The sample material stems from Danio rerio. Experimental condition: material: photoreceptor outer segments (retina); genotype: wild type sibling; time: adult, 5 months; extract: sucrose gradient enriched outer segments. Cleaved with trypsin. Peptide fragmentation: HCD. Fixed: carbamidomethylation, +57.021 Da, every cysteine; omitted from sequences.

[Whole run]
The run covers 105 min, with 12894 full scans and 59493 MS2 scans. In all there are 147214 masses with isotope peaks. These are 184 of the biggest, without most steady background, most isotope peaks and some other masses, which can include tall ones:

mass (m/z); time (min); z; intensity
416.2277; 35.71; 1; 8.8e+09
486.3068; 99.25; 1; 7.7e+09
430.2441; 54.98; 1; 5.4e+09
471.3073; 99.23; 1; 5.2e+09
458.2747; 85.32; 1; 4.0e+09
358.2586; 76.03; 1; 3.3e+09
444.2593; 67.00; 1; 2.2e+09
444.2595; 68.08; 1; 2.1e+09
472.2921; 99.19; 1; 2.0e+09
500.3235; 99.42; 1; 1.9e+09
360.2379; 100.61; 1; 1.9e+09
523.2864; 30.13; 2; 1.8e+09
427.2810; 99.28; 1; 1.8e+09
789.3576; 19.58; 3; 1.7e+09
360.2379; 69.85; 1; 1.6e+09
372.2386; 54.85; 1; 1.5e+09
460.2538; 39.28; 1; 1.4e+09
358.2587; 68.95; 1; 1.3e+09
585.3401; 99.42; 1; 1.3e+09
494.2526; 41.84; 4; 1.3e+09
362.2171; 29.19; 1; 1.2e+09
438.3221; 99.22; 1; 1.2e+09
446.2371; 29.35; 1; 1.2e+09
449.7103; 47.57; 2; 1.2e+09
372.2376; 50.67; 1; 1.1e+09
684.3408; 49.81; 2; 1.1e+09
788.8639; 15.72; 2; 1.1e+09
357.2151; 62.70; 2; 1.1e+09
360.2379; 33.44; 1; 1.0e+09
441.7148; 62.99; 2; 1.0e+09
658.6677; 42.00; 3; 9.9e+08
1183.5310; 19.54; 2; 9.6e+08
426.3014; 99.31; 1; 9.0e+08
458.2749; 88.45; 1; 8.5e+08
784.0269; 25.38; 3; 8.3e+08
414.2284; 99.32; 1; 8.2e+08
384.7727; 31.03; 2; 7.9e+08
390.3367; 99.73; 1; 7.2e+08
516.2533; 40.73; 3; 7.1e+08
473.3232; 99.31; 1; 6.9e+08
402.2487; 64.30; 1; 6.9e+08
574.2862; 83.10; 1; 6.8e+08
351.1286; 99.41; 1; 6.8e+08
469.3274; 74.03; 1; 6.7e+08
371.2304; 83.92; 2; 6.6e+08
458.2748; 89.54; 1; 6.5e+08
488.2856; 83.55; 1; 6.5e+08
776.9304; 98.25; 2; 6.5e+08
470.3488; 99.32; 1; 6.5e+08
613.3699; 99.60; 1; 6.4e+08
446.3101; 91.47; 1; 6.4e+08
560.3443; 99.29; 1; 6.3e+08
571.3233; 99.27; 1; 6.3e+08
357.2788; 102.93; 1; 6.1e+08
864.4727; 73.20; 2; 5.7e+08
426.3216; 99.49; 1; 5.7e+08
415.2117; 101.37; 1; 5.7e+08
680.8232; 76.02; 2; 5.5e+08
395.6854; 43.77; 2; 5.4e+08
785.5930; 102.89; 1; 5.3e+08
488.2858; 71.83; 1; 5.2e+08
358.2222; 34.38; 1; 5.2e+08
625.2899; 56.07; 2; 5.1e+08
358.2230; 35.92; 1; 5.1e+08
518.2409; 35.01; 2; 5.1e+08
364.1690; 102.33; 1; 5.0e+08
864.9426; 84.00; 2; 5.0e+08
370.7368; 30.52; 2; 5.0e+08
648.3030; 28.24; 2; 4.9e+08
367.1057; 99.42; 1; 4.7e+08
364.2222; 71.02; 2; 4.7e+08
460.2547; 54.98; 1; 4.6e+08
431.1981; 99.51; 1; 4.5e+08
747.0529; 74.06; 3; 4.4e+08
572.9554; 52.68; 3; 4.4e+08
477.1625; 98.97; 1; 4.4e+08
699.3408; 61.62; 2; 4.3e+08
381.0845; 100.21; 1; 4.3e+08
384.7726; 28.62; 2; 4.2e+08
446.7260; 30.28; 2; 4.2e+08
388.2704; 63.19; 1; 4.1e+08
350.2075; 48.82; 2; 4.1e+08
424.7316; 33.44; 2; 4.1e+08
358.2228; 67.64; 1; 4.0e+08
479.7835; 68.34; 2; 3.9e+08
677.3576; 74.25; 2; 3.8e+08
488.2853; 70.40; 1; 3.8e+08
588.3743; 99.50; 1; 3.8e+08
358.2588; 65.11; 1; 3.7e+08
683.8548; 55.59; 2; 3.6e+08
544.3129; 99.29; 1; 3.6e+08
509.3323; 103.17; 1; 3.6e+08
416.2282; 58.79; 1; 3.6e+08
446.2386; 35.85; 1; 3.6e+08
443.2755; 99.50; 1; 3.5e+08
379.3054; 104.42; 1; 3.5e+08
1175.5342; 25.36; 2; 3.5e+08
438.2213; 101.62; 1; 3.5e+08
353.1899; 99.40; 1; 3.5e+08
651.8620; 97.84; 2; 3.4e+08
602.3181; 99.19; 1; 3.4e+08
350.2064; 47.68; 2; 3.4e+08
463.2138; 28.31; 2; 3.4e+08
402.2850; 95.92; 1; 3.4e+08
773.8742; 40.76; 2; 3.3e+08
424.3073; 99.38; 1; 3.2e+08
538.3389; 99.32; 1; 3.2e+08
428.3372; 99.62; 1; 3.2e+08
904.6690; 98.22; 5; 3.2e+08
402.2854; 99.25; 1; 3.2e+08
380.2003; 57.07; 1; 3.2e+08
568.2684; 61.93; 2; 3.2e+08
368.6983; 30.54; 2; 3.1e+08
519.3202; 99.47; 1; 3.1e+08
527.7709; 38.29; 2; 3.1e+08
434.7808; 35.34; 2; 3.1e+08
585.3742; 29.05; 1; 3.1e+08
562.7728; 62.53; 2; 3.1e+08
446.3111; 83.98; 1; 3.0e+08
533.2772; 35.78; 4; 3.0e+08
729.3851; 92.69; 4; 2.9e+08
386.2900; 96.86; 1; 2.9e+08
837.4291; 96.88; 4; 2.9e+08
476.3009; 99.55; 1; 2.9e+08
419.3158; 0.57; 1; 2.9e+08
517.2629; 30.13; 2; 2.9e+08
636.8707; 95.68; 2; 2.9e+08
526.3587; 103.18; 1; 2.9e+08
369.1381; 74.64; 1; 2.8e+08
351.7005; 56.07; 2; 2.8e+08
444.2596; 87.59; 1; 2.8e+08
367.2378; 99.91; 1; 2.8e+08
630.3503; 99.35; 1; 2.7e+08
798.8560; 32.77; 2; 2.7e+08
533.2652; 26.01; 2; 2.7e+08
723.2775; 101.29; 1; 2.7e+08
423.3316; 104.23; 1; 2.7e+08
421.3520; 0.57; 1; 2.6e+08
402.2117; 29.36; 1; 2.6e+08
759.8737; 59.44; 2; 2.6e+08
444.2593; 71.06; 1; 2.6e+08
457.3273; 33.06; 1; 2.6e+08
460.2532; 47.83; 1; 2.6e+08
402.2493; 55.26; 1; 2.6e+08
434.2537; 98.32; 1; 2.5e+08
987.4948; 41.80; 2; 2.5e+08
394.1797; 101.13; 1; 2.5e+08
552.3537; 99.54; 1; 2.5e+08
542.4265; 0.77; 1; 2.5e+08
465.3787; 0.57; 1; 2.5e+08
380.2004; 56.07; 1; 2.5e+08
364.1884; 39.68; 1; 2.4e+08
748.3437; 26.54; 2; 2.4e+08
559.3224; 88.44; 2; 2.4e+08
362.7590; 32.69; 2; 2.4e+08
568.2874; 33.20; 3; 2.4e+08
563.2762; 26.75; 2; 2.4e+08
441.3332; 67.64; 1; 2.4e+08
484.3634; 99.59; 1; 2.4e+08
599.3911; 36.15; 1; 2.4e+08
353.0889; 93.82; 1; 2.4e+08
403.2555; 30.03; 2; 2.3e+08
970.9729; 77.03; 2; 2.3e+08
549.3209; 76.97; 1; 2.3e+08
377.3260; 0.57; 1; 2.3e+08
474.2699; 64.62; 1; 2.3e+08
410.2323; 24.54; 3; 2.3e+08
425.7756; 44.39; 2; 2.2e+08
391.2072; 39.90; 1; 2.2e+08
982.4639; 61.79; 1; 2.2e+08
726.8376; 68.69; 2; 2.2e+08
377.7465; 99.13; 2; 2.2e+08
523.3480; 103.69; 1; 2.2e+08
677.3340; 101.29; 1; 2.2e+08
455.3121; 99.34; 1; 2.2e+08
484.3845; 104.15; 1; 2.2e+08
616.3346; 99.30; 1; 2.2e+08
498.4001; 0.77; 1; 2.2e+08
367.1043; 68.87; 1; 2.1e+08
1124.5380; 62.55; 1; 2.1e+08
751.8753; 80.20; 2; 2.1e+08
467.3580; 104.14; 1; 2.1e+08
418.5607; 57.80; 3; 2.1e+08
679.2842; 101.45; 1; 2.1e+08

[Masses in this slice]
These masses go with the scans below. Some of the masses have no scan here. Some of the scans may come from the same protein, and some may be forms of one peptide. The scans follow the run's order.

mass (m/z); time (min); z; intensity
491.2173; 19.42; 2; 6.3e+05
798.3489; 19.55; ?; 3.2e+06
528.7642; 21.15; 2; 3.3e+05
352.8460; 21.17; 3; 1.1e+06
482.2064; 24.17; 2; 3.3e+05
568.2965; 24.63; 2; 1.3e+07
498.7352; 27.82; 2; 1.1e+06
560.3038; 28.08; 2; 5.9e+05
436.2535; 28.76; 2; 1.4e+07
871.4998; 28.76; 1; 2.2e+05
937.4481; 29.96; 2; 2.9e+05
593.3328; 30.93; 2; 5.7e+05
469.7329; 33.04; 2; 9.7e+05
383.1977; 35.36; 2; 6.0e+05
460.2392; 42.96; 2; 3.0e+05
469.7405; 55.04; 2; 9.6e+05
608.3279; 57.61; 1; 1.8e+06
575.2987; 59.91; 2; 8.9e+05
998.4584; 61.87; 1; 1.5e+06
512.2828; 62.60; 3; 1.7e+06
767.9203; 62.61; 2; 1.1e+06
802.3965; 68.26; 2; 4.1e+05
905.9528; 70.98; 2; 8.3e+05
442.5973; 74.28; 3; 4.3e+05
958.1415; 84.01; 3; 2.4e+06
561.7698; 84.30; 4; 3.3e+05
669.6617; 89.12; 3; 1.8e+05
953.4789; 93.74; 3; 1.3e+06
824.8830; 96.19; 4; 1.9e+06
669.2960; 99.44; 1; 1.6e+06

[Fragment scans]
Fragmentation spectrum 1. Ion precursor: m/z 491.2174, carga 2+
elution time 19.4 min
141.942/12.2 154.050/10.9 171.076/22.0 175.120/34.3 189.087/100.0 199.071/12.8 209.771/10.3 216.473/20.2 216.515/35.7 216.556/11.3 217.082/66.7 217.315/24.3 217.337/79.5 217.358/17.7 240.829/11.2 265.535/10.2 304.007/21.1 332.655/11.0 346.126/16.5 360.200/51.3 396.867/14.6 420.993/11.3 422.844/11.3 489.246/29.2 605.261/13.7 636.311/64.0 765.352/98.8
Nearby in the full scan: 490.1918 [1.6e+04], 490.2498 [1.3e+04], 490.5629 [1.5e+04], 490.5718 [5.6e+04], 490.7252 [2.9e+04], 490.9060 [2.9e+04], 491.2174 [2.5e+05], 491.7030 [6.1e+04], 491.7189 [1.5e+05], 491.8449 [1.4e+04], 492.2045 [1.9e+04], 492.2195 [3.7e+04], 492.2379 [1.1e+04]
Matches: {"SEEFEGQR": 0.99}
Protein: Uncharacterized LOC110437892 (LOC110437892, A0A286Y8Z4)
Ion assignments:
- y1+, 175.120
- y3+, 360.200
- y4+, 489.246
- y5+, 636.311
- y6+, 765.352
- b2+, 217.082
- b3+, 346.126
- b2-H2O+, 199.071
- a2+, 189.087

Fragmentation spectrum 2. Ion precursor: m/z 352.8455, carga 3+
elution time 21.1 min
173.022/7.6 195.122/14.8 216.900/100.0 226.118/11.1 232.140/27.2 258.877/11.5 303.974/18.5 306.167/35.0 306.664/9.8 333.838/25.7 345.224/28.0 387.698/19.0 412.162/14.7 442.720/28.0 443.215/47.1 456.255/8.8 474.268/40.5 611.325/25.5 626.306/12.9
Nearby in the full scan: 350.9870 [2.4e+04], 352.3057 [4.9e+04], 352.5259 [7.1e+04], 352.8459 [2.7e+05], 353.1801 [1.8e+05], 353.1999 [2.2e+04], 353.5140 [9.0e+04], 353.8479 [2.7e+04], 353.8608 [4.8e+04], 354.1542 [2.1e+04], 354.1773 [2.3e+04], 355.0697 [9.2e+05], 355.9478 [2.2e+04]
Matches: {"GPQYHEIGR": 0.99}
Protein: Sodium-driven chloride bicarbonate exchanger isoform X6 (slc4a10a, A0AC58GS44)
Ion assignments:
- y2+, 232.140
- y3+, 345.224
- y4+, 474.268
- y5+, 611.325
- y5++, 306.167
- y6++, 387.698
- y8+++, 333.838
- y4-H2O+, 456.255
- y7-H2O++, 442.720
- y7-NH3++, 443.215
- internal PQ, 226.118

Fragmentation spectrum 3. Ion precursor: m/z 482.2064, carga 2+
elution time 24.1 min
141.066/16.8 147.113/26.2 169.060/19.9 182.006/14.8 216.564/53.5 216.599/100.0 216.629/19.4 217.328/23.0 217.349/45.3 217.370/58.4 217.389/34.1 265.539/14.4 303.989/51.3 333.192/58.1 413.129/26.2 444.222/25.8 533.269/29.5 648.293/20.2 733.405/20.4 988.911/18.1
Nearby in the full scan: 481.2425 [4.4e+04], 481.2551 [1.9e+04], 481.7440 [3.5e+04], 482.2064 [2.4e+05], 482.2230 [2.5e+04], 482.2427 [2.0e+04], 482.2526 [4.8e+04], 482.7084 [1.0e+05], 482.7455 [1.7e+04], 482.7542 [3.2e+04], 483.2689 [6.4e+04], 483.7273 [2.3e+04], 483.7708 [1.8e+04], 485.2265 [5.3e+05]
Matches: {"EGEDAEWK": 0.99}
Protein: Sodium-driven chloride bicarbonate exchanger isoform X6 (slc4a10a, A0AC58GS44)
Ion assignments:
- y1+, 147.113
- y2+, 333.192
- y4+, 533.269
- y5+, 648.293
- y3-H2O+, 444.222
- b2-H2O+, 169.060
- b4-H2O+, 413.129

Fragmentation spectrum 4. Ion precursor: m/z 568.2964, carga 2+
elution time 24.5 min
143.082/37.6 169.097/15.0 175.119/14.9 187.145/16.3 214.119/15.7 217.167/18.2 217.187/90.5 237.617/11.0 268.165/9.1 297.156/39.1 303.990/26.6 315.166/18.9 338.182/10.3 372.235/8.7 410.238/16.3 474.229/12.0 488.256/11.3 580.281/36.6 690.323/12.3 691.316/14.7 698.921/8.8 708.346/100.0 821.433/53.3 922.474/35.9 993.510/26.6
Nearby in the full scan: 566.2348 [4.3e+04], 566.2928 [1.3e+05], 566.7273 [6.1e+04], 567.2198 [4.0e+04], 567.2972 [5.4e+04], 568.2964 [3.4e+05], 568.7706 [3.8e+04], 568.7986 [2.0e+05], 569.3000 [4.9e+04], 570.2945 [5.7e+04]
Matches: {"AAATIQNQYR": 0.99}
Protein: Uncharacterized LOC110437892 (LOC110437892, A0A286Y8Z4)
Ion assignments:
- y1+, 175.119
- y2+, 338.182
- y4+, 580.281
- y5+, 708.346
- y6+, 821.433
- y7+, 922.474
- y8+, 993.510
- b2+, 143.082
- b3+, 214.119
- b4+, 315.166
- y5-NH3+, 691.316
- y8-H2O++, 488.256
- b4-H2O+, 297.156
- b5-H2O+, 410.238

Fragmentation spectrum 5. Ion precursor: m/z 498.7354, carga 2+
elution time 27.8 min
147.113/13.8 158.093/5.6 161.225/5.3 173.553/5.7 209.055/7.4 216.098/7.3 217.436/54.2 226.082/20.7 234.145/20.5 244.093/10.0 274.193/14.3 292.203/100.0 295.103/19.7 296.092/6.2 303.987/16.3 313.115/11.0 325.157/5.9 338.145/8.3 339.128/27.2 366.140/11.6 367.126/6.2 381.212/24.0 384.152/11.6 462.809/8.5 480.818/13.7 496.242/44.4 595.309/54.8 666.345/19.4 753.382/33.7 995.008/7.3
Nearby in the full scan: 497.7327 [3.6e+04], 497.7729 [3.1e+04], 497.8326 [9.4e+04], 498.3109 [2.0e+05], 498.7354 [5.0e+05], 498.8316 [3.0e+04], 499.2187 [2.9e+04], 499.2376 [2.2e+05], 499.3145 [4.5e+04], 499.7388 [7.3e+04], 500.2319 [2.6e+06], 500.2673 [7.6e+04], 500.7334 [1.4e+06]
Matches: {"ENSAVDFSK": 0.99}
Protein: Sodium-driven chloride bicarbonate exchanger isoform X6 (slc4a10a, A0AC58GS44)
Ion assignments:
- y1+, 147.113
- y2+, 234.145
- y3+, 381.212
- y4+, 496.242
- y5+, 595.309
- y6+, 666.345
- y7+, 753.382
- b2+, 244.093
- b2-H2O+, 226.082
- b3-H2O+, 313.115
- b4-H2O+, 384.152
- a2+, 216.098

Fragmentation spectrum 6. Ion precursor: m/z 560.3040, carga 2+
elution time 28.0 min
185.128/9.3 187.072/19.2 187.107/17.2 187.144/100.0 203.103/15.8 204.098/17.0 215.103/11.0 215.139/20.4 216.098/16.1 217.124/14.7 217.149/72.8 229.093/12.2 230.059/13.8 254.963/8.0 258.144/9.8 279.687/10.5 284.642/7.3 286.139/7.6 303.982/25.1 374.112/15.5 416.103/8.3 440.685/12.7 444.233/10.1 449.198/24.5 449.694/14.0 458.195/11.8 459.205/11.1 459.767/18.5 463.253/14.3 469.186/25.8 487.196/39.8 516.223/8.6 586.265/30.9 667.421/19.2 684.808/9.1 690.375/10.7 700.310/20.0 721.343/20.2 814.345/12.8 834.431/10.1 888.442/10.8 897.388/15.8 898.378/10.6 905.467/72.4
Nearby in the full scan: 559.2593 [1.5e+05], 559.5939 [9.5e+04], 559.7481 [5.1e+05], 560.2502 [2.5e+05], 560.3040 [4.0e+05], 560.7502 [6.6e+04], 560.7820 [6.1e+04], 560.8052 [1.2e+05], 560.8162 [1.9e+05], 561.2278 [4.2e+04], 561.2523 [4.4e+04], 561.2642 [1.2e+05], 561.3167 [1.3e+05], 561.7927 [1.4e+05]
Matches: {"TLNTNITSQK": 0.90}
Protein: Leucine zipper transcription factor-like protein 1 (lztfl1, Q7ZV21)
Ion assignments:
- y4+, 463.253
- y6+, 690.375
- y8+, 905.467
- b2+, 215.139
- y2-NH3+, 258.144
- y8-NH3+, 888.442
- y8-H2O++, 444.233
- a2+, 187.144

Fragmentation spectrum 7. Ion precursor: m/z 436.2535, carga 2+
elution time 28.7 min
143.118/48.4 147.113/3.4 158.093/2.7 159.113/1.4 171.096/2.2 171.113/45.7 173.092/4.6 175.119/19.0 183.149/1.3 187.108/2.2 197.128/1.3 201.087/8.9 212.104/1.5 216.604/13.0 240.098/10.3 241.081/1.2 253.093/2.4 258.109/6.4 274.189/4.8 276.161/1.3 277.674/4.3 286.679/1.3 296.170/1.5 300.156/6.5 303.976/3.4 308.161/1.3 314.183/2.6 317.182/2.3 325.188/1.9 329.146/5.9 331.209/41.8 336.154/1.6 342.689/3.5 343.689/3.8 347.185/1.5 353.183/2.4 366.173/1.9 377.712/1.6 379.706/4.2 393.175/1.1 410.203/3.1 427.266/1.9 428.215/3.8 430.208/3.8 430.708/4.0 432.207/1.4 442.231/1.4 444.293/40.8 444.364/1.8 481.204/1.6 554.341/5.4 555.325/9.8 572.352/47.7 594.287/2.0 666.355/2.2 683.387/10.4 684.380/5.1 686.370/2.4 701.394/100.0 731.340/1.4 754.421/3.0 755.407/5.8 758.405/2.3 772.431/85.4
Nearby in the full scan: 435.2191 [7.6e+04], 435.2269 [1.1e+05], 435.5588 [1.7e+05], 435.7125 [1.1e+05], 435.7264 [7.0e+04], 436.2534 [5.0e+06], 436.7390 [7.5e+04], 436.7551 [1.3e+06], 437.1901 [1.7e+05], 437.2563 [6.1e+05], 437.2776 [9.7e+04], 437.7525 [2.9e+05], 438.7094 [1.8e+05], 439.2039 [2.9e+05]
Matches: {"VAEQLGVR": 0.99}
Protein: Uncharacterized LOC110437892 (LOC110437892, A0A286Y8Z4)
Ion assignments:
- y1+, 175.119
- y2+, 274.189
- y3+, 331.209
- y4+, 444.293
- y5+, 572.352
- y5++, 286.679
- y6+, 701.394
- y7+, 772.431
- b2+, 171.113
- b3+, 300.156
- b4+, 428.215
- y1-NH3+, 158.093
- y3-NH3+, 314.183
- y4-NH3+, 427.266
- y5-NH3+, 555.325
- y6-H2O+, 683.387
- y6-NH3++, 342.689
- y7-H2O+, 754.421
- y7-NH3+, 755.407
- y7-H2O++, 377.712
- b4-H2O+, 410.203
- a2+, 143.118
- internal AE-CO, 173.092
- internal AE, 201.087
- internal EQ-H2O, 240.098
- internal EQ, 258.109
- internal AEQ, 329.146
- internal AEQL, 442.231

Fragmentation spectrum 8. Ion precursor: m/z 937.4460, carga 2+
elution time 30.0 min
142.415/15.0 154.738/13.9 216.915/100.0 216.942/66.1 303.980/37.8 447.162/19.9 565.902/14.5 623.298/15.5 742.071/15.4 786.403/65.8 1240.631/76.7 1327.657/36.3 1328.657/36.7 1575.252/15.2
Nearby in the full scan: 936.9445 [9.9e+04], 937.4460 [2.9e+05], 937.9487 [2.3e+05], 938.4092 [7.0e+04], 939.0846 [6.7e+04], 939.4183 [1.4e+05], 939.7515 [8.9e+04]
Matches: {"NGQM[Oxidation]VSPQTQPINTEGR picked at isotope +1": 0.90}
Protein: Sodium-driven chloride bicarbonate exchanger isoform X6 (slc4a10a, A0AC58GS44)
Ion assignments:
- y7+, 786.403
- y11+, 1240.631
- y12+, 1327.657
- b4+, 447.162
- y12+ isotope, 1328.657

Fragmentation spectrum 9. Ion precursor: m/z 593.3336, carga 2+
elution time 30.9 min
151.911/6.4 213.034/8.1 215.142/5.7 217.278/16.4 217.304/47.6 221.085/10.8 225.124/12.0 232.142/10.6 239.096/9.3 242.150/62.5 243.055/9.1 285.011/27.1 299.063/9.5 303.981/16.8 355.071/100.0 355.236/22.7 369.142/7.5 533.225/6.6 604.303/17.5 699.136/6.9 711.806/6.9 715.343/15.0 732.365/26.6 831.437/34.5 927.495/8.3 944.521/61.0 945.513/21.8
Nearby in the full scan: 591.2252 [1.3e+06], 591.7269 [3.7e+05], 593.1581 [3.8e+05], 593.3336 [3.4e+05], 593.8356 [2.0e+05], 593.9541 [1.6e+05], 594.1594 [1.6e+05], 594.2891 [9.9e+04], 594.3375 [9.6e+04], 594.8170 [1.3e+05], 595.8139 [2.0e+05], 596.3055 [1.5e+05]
Matches: {"LQLVQNGQSAK": 0.90}
Protein: Phenylalanine--tRNA ligase alpha subunit (farsa, Q1JPX3)
Ion assignments:
- y6+, 604.303
- y7+, 732.365
- y8+, 831.437
- y9+, 944.521
- b2+, 242.150
- b3+, 355.236
- y7-NH3+, 715.343
- y9-NH3+, 927.495
- b2-NH3+, 225.124

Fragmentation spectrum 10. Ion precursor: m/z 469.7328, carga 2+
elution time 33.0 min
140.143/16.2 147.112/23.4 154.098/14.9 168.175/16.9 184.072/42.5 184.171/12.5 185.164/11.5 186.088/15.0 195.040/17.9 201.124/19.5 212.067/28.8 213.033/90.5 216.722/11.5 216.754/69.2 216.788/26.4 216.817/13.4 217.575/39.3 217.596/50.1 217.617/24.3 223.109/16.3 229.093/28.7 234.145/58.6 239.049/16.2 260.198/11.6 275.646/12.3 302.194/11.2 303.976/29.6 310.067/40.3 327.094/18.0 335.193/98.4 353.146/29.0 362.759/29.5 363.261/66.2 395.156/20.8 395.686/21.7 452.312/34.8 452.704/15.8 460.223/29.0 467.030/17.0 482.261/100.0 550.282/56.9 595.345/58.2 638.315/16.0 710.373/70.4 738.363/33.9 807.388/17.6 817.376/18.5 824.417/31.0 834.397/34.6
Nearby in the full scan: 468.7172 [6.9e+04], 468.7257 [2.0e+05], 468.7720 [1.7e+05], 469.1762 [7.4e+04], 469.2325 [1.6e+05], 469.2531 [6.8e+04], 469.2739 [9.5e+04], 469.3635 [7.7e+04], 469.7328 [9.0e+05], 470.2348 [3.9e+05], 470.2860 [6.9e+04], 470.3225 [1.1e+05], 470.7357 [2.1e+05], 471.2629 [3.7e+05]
Matches: {"NNDLFTSK": 0.99}
Protein: Serotransferrin (tfa, B8JL43)
Ion assignments:
- y1+, 147.112
- y2+, 234.145
- y3+, 335.193
- y4+, 482.261
- y5+, 595.345
- y6+, 710.373
- y7+, 824.417
- b2+, 229.093
- y7-NH3+, 807.388
- b2-NH3+, 212.067
- b3-NH3+, 327.094

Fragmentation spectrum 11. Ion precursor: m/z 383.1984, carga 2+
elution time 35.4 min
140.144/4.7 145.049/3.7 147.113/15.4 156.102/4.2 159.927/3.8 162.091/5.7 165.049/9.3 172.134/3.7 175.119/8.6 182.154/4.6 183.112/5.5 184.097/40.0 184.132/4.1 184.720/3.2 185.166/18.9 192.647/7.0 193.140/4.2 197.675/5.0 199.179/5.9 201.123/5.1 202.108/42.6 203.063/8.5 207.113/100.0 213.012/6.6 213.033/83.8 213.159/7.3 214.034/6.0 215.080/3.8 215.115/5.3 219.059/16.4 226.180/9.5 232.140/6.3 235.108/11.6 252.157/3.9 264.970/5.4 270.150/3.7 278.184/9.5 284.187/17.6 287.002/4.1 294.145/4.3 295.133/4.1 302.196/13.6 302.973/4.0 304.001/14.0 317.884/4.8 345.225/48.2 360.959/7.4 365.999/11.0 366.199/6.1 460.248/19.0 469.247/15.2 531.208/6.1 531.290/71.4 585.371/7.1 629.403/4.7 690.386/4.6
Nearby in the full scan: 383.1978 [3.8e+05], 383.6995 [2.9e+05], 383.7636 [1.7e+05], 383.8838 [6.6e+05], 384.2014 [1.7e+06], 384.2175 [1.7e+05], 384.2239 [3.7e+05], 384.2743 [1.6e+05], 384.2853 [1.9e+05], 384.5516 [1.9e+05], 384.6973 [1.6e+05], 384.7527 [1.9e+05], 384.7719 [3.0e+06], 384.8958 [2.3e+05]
Matches: {"SFADIGR": 0.80}
Protein: Sodium-driven chloride bicarbonate exchanger isoform X6 (slc4a10a, A0AC58GS44), if the peptide is right
Ion assignments:
- y1+, 175.119
- y2+, 232.140
- y3+, 345.225
- y4+, 460.248
- y5+, 531.290
- b2+, 235.108
- y2-NH3+, 215.115
- a2+, 207.113

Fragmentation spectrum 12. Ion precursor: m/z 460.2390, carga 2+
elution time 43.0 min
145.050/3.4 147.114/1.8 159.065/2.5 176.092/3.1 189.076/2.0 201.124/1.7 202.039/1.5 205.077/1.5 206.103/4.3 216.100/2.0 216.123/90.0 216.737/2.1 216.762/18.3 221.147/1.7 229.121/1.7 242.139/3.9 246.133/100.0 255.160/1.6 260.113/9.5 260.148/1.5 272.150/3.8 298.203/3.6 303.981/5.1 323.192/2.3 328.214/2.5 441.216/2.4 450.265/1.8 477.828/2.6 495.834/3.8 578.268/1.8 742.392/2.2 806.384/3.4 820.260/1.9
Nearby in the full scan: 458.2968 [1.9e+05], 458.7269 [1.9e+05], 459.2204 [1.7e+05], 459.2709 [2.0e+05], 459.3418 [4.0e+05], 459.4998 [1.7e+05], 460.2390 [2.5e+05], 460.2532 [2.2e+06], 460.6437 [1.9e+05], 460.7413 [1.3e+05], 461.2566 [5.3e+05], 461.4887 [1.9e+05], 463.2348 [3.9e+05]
Matches: {"IDLHFM[Oxidation]K": 0.90}
Protein: Sodium-driven chloride bicarbonate exchanger isoform X6 (slc4a10a, A0AC58GS44)
Ion assignments:
- y1+, 147.114
- y3+, 441.216
- y4+, 578.268
- y6+, 806.384
- b2+, 229.121
- y6-CH4SO+, 742.392
- a2+, 201.124

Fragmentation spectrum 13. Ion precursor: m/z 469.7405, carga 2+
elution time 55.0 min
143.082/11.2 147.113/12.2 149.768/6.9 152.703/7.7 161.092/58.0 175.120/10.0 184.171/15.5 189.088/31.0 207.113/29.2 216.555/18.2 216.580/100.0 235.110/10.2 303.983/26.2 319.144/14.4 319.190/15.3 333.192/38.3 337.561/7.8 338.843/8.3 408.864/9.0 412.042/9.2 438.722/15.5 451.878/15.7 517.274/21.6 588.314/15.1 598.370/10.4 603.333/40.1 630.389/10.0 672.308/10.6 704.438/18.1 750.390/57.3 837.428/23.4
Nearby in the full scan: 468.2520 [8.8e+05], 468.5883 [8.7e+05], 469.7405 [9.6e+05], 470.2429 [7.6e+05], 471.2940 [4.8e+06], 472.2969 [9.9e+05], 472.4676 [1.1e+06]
Matches: {"TSFGNVWK": 0.90}
Protein: Sodium-driven chloride bicarbonate exchanger isoform X6 (slc4a10a, A0AC58GS44)
Ion assignments:
- y1+, 147.113
- y2+, 333.192
- y5+, 603.333
- y6+, 750.390
- y7+, 837.428
- b2+, 189.088
- a2+, 161.092

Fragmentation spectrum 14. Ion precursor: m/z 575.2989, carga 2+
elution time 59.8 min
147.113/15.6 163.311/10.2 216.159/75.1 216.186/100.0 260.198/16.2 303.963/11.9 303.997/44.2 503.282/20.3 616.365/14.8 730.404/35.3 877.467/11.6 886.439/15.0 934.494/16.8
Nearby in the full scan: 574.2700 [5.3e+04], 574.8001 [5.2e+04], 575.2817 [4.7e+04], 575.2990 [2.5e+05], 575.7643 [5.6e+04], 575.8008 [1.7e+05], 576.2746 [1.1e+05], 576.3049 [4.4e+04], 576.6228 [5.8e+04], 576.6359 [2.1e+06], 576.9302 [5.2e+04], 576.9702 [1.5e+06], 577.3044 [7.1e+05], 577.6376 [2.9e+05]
Matches: {"AGSGFNINELK": 0.99}
Protein: Serotransferrin (tfa, B8JL43)
Ion assignments:
- y1+, 147.113
- y2+, 260.198
- y4+, 503.282
- y5+, 616.365
- y6+, 730.404
- y7+, 877.467
- y8+, 934.494

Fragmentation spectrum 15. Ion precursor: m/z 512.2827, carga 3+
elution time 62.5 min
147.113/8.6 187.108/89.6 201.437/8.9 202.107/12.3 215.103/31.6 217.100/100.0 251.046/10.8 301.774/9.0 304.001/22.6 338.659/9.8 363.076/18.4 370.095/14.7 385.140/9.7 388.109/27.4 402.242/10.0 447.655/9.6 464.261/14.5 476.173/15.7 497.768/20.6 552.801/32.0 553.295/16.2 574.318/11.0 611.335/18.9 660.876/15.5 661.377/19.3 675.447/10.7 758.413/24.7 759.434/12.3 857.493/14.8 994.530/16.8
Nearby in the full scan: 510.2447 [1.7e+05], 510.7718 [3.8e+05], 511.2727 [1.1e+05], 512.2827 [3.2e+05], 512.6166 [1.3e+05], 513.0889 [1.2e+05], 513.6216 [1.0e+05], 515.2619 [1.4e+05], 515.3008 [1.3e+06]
Matches: {"DVVVQHVNIEGLGR": 0.90}
Protein: Sorting and assembly machinery component 50 homolog B (samm50b, Q5U3I0)
Ion assignments:
- y4+, 402.242
- y7+, 758.413
- y8+, 857.493
- y9+, 994.530
- y9++, 497.768
- y11++, 611.335
- y12++, 660.876
- b2+, 215.103
- y10-H2O++, 552.801
- y10-NH3++, 553.295
- a2+, 187.108
- internal VVQH, 464.261
- y12++ isotope, 661.377

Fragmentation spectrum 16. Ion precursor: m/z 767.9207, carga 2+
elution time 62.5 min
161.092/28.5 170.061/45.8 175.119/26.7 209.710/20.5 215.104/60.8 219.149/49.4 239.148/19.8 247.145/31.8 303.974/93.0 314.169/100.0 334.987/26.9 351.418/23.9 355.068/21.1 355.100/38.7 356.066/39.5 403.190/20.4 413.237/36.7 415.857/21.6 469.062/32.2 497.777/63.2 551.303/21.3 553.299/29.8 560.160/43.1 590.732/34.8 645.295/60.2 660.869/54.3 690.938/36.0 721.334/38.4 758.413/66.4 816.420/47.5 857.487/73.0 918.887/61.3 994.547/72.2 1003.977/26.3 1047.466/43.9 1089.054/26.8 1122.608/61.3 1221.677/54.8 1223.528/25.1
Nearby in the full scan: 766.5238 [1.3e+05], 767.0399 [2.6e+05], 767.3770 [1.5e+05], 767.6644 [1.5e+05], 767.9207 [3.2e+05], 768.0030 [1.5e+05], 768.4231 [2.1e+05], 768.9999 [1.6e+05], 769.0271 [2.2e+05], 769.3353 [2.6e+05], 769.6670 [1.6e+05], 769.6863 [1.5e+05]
The same neutral mass as scan 15, in a different charge state and at about the same time. Shared peaks include scan 15's b2+, y7+, y8+, y9+, y9++ and y12++.
Matches: {"DVVVQHVNIEGLGR": 0.99}
Protein: Sorting and assembly machinery component 50 homolog B (samm50b, Q5U3I0)
Ion assignments:
- y1+, 175.119
- y7+, 758.413
- y8+, 857.487
- y9+, 994.547
- y9++, 497.777
- y10+, 1122.608
- y11+, 1221.677
- y12++, 660.869
- b2+, 215.104
- b3+, 314.169
- b4+, 413.237
- y10-NH3++, 553.299

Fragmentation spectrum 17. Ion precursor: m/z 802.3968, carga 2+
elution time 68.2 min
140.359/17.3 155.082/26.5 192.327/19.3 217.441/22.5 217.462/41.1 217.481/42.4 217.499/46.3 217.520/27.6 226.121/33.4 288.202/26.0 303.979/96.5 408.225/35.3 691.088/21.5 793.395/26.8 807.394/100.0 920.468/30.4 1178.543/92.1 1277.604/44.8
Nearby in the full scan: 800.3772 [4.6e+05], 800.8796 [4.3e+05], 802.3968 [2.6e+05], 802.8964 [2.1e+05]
Matches: {"GPATVEELPSAFEEK": 0.90}
Protein: GAIP c-terminus interacting protein 1 (gipc1, Q6B337)
Ion assignments:
- y7+, 807.394
- y8+, 920.468
- y10+, 1178.543
- y11+, 1277.604
- b2+, 155.082
- b3+, 226.121
- b5-H2O+, 408.225
- precursor-H2O++, 793.395

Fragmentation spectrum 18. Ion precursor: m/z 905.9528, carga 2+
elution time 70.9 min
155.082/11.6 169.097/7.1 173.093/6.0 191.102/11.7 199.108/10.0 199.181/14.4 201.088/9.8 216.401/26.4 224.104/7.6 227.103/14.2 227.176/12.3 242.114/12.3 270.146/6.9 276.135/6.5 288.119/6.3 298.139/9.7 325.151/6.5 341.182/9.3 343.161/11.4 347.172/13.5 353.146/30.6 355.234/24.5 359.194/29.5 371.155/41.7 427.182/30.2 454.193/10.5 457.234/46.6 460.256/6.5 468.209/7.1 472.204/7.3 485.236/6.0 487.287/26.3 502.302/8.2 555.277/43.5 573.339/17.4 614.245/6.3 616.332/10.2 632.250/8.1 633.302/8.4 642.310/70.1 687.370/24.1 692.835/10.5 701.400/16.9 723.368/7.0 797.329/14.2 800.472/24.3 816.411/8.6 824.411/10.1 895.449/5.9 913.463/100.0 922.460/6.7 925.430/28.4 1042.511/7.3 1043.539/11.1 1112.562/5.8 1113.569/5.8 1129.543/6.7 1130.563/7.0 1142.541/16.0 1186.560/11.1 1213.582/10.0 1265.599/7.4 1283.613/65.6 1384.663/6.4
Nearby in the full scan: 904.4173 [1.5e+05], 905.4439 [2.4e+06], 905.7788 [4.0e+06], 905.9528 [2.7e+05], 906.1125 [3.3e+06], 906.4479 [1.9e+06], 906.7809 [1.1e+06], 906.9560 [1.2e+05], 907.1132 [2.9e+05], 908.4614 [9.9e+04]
Matches: {"INQELAGYTGGDANFLK": 0.90}
Protein: Sorting and assembly machinery component 50 homolog B (samm50b, Q5U3I0)
Ion assignments:
- y9+, 922.460
- y11+, 1142.541
- y12+, 1213.582
- b4+, 485.236
- b4-NH3+, 468.209

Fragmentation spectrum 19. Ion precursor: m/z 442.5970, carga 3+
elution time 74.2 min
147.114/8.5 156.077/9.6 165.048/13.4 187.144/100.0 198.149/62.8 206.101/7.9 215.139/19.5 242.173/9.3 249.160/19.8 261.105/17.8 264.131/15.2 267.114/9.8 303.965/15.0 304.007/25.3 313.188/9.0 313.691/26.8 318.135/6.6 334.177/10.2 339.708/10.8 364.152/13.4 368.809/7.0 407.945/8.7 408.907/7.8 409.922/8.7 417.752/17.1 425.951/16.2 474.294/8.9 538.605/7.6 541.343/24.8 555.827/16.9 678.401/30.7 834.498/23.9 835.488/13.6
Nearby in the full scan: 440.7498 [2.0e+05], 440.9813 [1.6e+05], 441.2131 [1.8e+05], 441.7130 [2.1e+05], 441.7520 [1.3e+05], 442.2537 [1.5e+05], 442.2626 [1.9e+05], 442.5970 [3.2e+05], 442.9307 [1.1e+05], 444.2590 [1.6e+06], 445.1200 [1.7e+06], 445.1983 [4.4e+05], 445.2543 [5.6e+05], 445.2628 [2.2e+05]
Matches: {"TLYIGVHVPLGR picked at isotope +1": 0.90}
Protein: Sodium-driven chloride bicarbonate exchanger isoform X6 (slc4a10a, A0AC58GS44)
Ion assignments:
- y5+, 541.343
- y6+, 678.401
- y6++, 339.708
- y8+, 834.498
- y8++, 417.752
- y9++, 474.294
- y10++, 555.827
- b2+, 215.139
- a2+, 187.144
- internal YIG, 334.177

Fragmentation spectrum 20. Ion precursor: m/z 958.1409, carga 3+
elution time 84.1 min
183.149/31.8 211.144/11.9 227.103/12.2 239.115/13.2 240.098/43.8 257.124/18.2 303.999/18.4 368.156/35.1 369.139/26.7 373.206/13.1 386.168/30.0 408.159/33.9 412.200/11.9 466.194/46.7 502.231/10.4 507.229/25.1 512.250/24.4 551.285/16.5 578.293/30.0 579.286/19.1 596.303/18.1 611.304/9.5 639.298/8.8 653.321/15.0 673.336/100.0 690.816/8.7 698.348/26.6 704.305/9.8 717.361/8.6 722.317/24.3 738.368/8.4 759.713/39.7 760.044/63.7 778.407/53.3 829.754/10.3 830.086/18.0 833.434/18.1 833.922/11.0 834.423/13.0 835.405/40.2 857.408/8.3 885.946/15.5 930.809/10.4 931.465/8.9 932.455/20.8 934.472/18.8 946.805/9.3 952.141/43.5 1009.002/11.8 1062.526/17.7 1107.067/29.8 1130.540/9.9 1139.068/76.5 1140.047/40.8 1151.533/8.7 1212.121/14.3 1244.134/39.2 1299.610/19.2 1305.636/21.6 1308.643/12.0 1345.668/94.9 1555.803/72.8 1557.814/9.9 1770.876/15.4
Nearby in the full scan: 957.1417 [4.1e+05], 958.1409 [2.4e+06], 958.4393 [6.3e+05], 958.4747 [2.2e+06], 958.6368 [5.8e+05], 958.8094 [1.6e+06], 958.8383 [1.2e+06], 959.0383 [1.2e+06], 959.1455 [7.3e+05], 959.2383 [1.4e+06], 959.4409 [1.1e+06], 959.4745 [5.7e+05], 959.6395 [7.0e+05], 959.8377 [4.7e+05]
Matches: {"QQEPLPYM[Oxidation]VSQPLPWQVHSVSYSR": 0.99}
Protein: Uncharacterized LOC110437892 (LOC110437892, A0A286Y8Z4)
Ion assignments:
- y4+, 512.250
- y5+, 611.304
- y6+, 698.348
- y7+, 835.405
- y8+, 934.472
- y9+, 1062.526
- y11+, 1345.668
- y11++, 673.336
- y13+, 1555.803
- y13++, 778.407
- y15+, 1770.876
- y15++, 885.946
- y17++, 1009.002
- y19++, 1139.068
- y21++, 1244.134
- y21+++, 829.754
- y22++, 1308.643
- b2+, 257.124
- b3+, 386.168
- b5+, 596.303
- y14-H2O++, 833.434
- y14-NH3++, 833.922
- y19-CH4SO++, 1107.067
- y19-NH3++, 1130.540
- y21-CH4SO++, 1212.121
- b2-H2O+, 239.115
- b2-NH3+, 240.098
- b3-H2O+, 368.156
- b3-NH3+, 369.139
- b4-NH3+, 466.194
- b5-H2O+, 578.293
- b5-NH3+, 579.286
- b11-H2O+, 1299.610
- precursor-H2O+++, 952.141
- internal PL-CO, 183.149
- internal PL, 211.144
- internal EP, 227.103
- internal PYM[Oxidation], 408.159
- internal PWQ, 412.200
- internal PYM[Oxidation]V, 507.229
- internal PLPYM[Oxidation]V, 717.361
- internal PYM[Oxidation]VSQ, 722.317
- y21+++ isotope, 830.086
- y14-NH3++ isotope, 834.423

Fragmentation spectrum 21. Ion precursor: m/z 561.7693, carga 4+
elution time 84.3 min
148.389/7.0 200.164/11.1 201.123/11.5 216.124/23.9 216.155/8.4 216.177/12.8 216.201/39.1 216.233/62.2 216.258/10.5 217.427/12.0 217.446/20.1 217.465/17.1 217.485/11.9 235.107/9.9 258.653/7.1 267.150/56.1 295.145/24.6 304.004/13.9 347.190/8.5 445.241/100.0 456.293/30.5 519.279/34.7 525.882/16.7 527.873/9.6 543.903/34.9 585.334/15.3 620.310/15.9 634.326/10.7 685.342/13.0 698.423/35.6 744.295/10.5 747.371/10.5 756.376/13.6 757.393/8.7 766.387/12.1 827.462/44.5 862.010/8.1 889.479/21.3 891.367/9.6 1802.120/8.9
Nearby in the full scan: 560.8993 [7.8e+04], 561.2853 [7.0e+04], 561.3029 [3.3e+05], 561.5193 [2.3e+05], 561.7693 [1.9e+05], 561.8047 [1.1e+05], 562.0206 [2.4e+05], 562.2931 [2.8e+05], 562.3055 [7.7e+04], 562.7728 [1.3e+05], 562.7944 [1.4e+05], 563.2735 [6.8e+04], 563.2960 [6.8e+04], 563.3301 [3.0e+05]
Matches: {"DQHDTFFISDPALAHEFPR picked at isotope +1": 0.90}
Protein: Phenylalanine--tRNA ligase alpha subunit (farsa, Q1JPX3)
Ion assignments:
- y5+, 685.342
- y6+, 756.376
- y9++, 519.279
- y11++, 620.310
- b6+, 744.295
- b7+, 891.367

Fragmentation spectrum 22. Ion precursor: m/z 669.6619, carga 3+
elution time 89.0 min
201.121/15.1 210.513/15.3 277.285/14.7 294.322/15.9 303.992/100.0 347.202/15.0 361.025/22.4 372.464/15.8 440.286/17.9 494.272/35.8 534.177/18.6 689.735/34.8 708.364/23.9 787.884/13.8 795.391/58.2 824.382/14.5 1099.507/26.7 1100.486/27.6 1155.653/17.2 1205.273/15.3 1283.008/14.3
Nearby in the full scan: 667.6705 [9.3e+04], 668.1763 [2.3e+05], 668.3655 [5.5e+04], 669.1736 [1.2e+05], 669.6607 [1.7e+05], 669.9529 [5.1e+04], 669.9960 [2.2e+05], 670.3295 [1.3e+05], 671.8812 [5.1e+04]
Matches: {"TKEDYLGYEISDVFTAR": 0.90}
Protein: Sorting and assembly machinery component 50 homolog B (samm50b, Q5U3I0)
Ion assignments:
- y3+, 347.202
- y4+, 494.272
- y6+, 708.364
- y7+, 795.391
- b9+, 1099.507

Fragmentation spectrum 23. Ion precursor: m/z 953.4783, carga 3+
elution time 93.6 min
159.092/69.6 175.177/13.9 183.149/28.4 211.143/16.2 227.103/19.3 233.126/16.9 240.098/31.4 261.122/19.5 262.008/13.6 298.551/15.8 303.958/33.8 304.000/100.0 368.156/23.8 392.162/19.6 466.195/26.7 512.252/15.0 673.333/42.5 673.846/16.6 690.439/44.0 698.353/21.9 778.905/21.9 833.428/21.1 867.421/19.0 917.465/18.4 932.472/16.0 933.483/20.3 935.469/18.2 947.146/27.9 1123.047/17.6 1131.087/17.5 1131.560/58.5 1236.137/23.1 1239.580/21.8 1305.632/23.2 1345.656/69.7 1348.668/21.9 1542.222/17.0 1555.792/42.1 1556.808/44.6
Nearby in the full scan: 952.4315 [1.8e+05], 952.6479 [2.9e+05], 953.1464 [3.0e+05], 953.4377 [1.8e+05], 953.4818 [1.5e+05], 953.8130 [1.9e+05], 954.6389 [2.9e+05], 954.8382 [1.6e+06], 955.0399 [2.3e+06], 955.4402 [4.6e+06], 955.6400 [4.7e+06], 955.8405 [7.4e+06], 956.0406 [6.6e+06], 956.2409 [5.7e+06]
Matches: {"QQEPLPYMVSQPLPWQVHSVSYSR picked at isotope +2": 0.90}
Protein: Uncharacterized LOC110437892 (LOC110437892, A0A286Y8Z4)
Ion assignments:
- y4+, 512.252
- y6+, 698.353
- y11+, 1345.656
- y11++, 673.333
- y13+, 1555.792
- y16++, 935.469
- y21++, 1236.137
- y8-NH3+, 917.465
- y14-H2O++, 833.428
- b2-NH3+, 240.098
- b3-H2O+, 368.156
- b4-NH3+, 466.195
- precursor-NH3+++, 947.146
- internal PL-CO, 183.149
- internal PL, 211.143
- internal EP, 227.103
- internal PY-CO, 233.126
- internal PY, 261.122
- internal PYM, 392.162
- imm W, 159.092
- y13+ isotope, 1556.808

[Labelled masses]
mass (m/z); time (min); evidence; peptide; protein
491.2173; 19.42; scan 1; SEEFEGQR; Uncharacterized LOC110437892 (A0A286Y8Z4)
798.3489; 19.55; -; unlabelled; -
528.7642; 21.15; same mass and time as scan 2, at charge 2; GPQYHEIGR; slc4a10a
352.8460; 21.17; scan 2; GPQYHEIGR; slc4a10a
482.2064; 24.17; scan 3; EGEDAEWK; slc4a10a
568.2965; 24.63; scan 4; AAATIQNQYR; Uncharacterized LOC110437892 (A0A286Y8Z4)
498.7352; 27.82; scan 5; ENSAVDFSK; slc4a10a
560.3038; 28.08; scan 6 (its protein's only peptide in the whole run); TLNTNITSQK; lztfl1 (rests on one peptide)
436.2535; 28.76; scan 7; VAEQLGVR; Uncharacterized LOC110437892 (A0A286Y8Z4)
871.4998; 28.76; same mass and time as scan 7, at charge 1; VAEQLGVR; Uncharacterized LOC110437892 (A0A286Y8Z4)
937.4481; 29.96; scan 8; NGQM[Oxidation]VSPQTQPINTEGR picked at isotope +1; slc4a10a
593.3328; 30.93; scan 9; LQLVQNGQSAK; farsa
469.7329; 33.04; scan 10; NNDLFTSK; tfa
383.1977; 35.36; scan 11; SFADIGR (uncertain); slc4a10a, if the peptide is right
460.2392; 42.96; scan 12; IDLHFM[Oxidation]K; slc4a10a
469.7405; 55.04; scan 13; TSFGNVWK; slc4a10a
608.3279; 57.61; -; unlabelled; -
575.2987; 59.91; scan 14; AGSGFNINELK; tfa
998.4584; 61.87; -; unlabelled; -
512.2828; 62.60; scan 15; DVVVQHVNIEGLGR; samm50b
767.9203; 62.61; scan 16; DVVVQHVNIEGLGR; samm50b
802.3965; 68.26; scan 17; GPATVEELPSAFEEK; gipc1
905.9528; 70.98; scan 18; INQELAGYTGGDANFLK; samm50b
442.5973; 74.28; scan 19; TLYIGVHVPLGR picked at isotope +1; slc4a10a
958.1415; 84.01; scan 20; QQEPLPYM[Oxidation]VSQPLPWQVHSVSYSR; Uncharacterized LOC110437892 (A0A286Y8Z4)
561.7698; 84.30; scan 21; DQHDTFFISDPALAHEFPR picked at isotope +1; farsa
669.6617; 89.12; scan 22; TKEDYLGYEISDVFTAR; samm50b
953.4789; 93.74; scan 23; QQEPLPYMVSQPLPWQVHSVSYSR picked at isotope +2; Uncharacterized LOC110437892 (A0A286Y8Z4)
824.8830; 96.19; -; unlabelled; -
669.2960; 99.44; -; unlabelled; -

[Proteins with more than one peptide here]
- Scans 1, 4, 7, 20 and 23: 4 peptides of Uncharacterized LOC110437892 (LOC110437892, A0A286Y8Z4). These scans cover residues 15-22, 26-49, 54-61 and 86-95 of its 106 residues.
- Scans 2, 3, 5, 8, 12, 13 and 19: 7 peptides of Sodium-driven chloride bicarbonate exchanger isoform X6 (slc4a10a, A0AC58GS44). These scans cover residues 56-67, 136-143, 263-279, 285-300, 358-366 and 1067-1074 of its 1116 residues. Scan 11 may belong here too.
- Scans 9 and 21: 2 peptides of Phenylalanine--tRNA ligase alpha subunit (farsa, Q1JPX3). These scans cover residues 140-150 and 272-290 of its 497 residues.
- Scans 10 and 14: 2 peptides of Serotransferrin (tfa, B8JL43). These scans cover residues 108-118 and 608-615 of its 673 residues.
- Scans 15, 16, 18 and 22: 3 peptides of Sorting and assembly machinery component 50 homolog B (samm50b, Q5U3I0). These scans cover residues 44-74 and 281-297 of its 469 residues.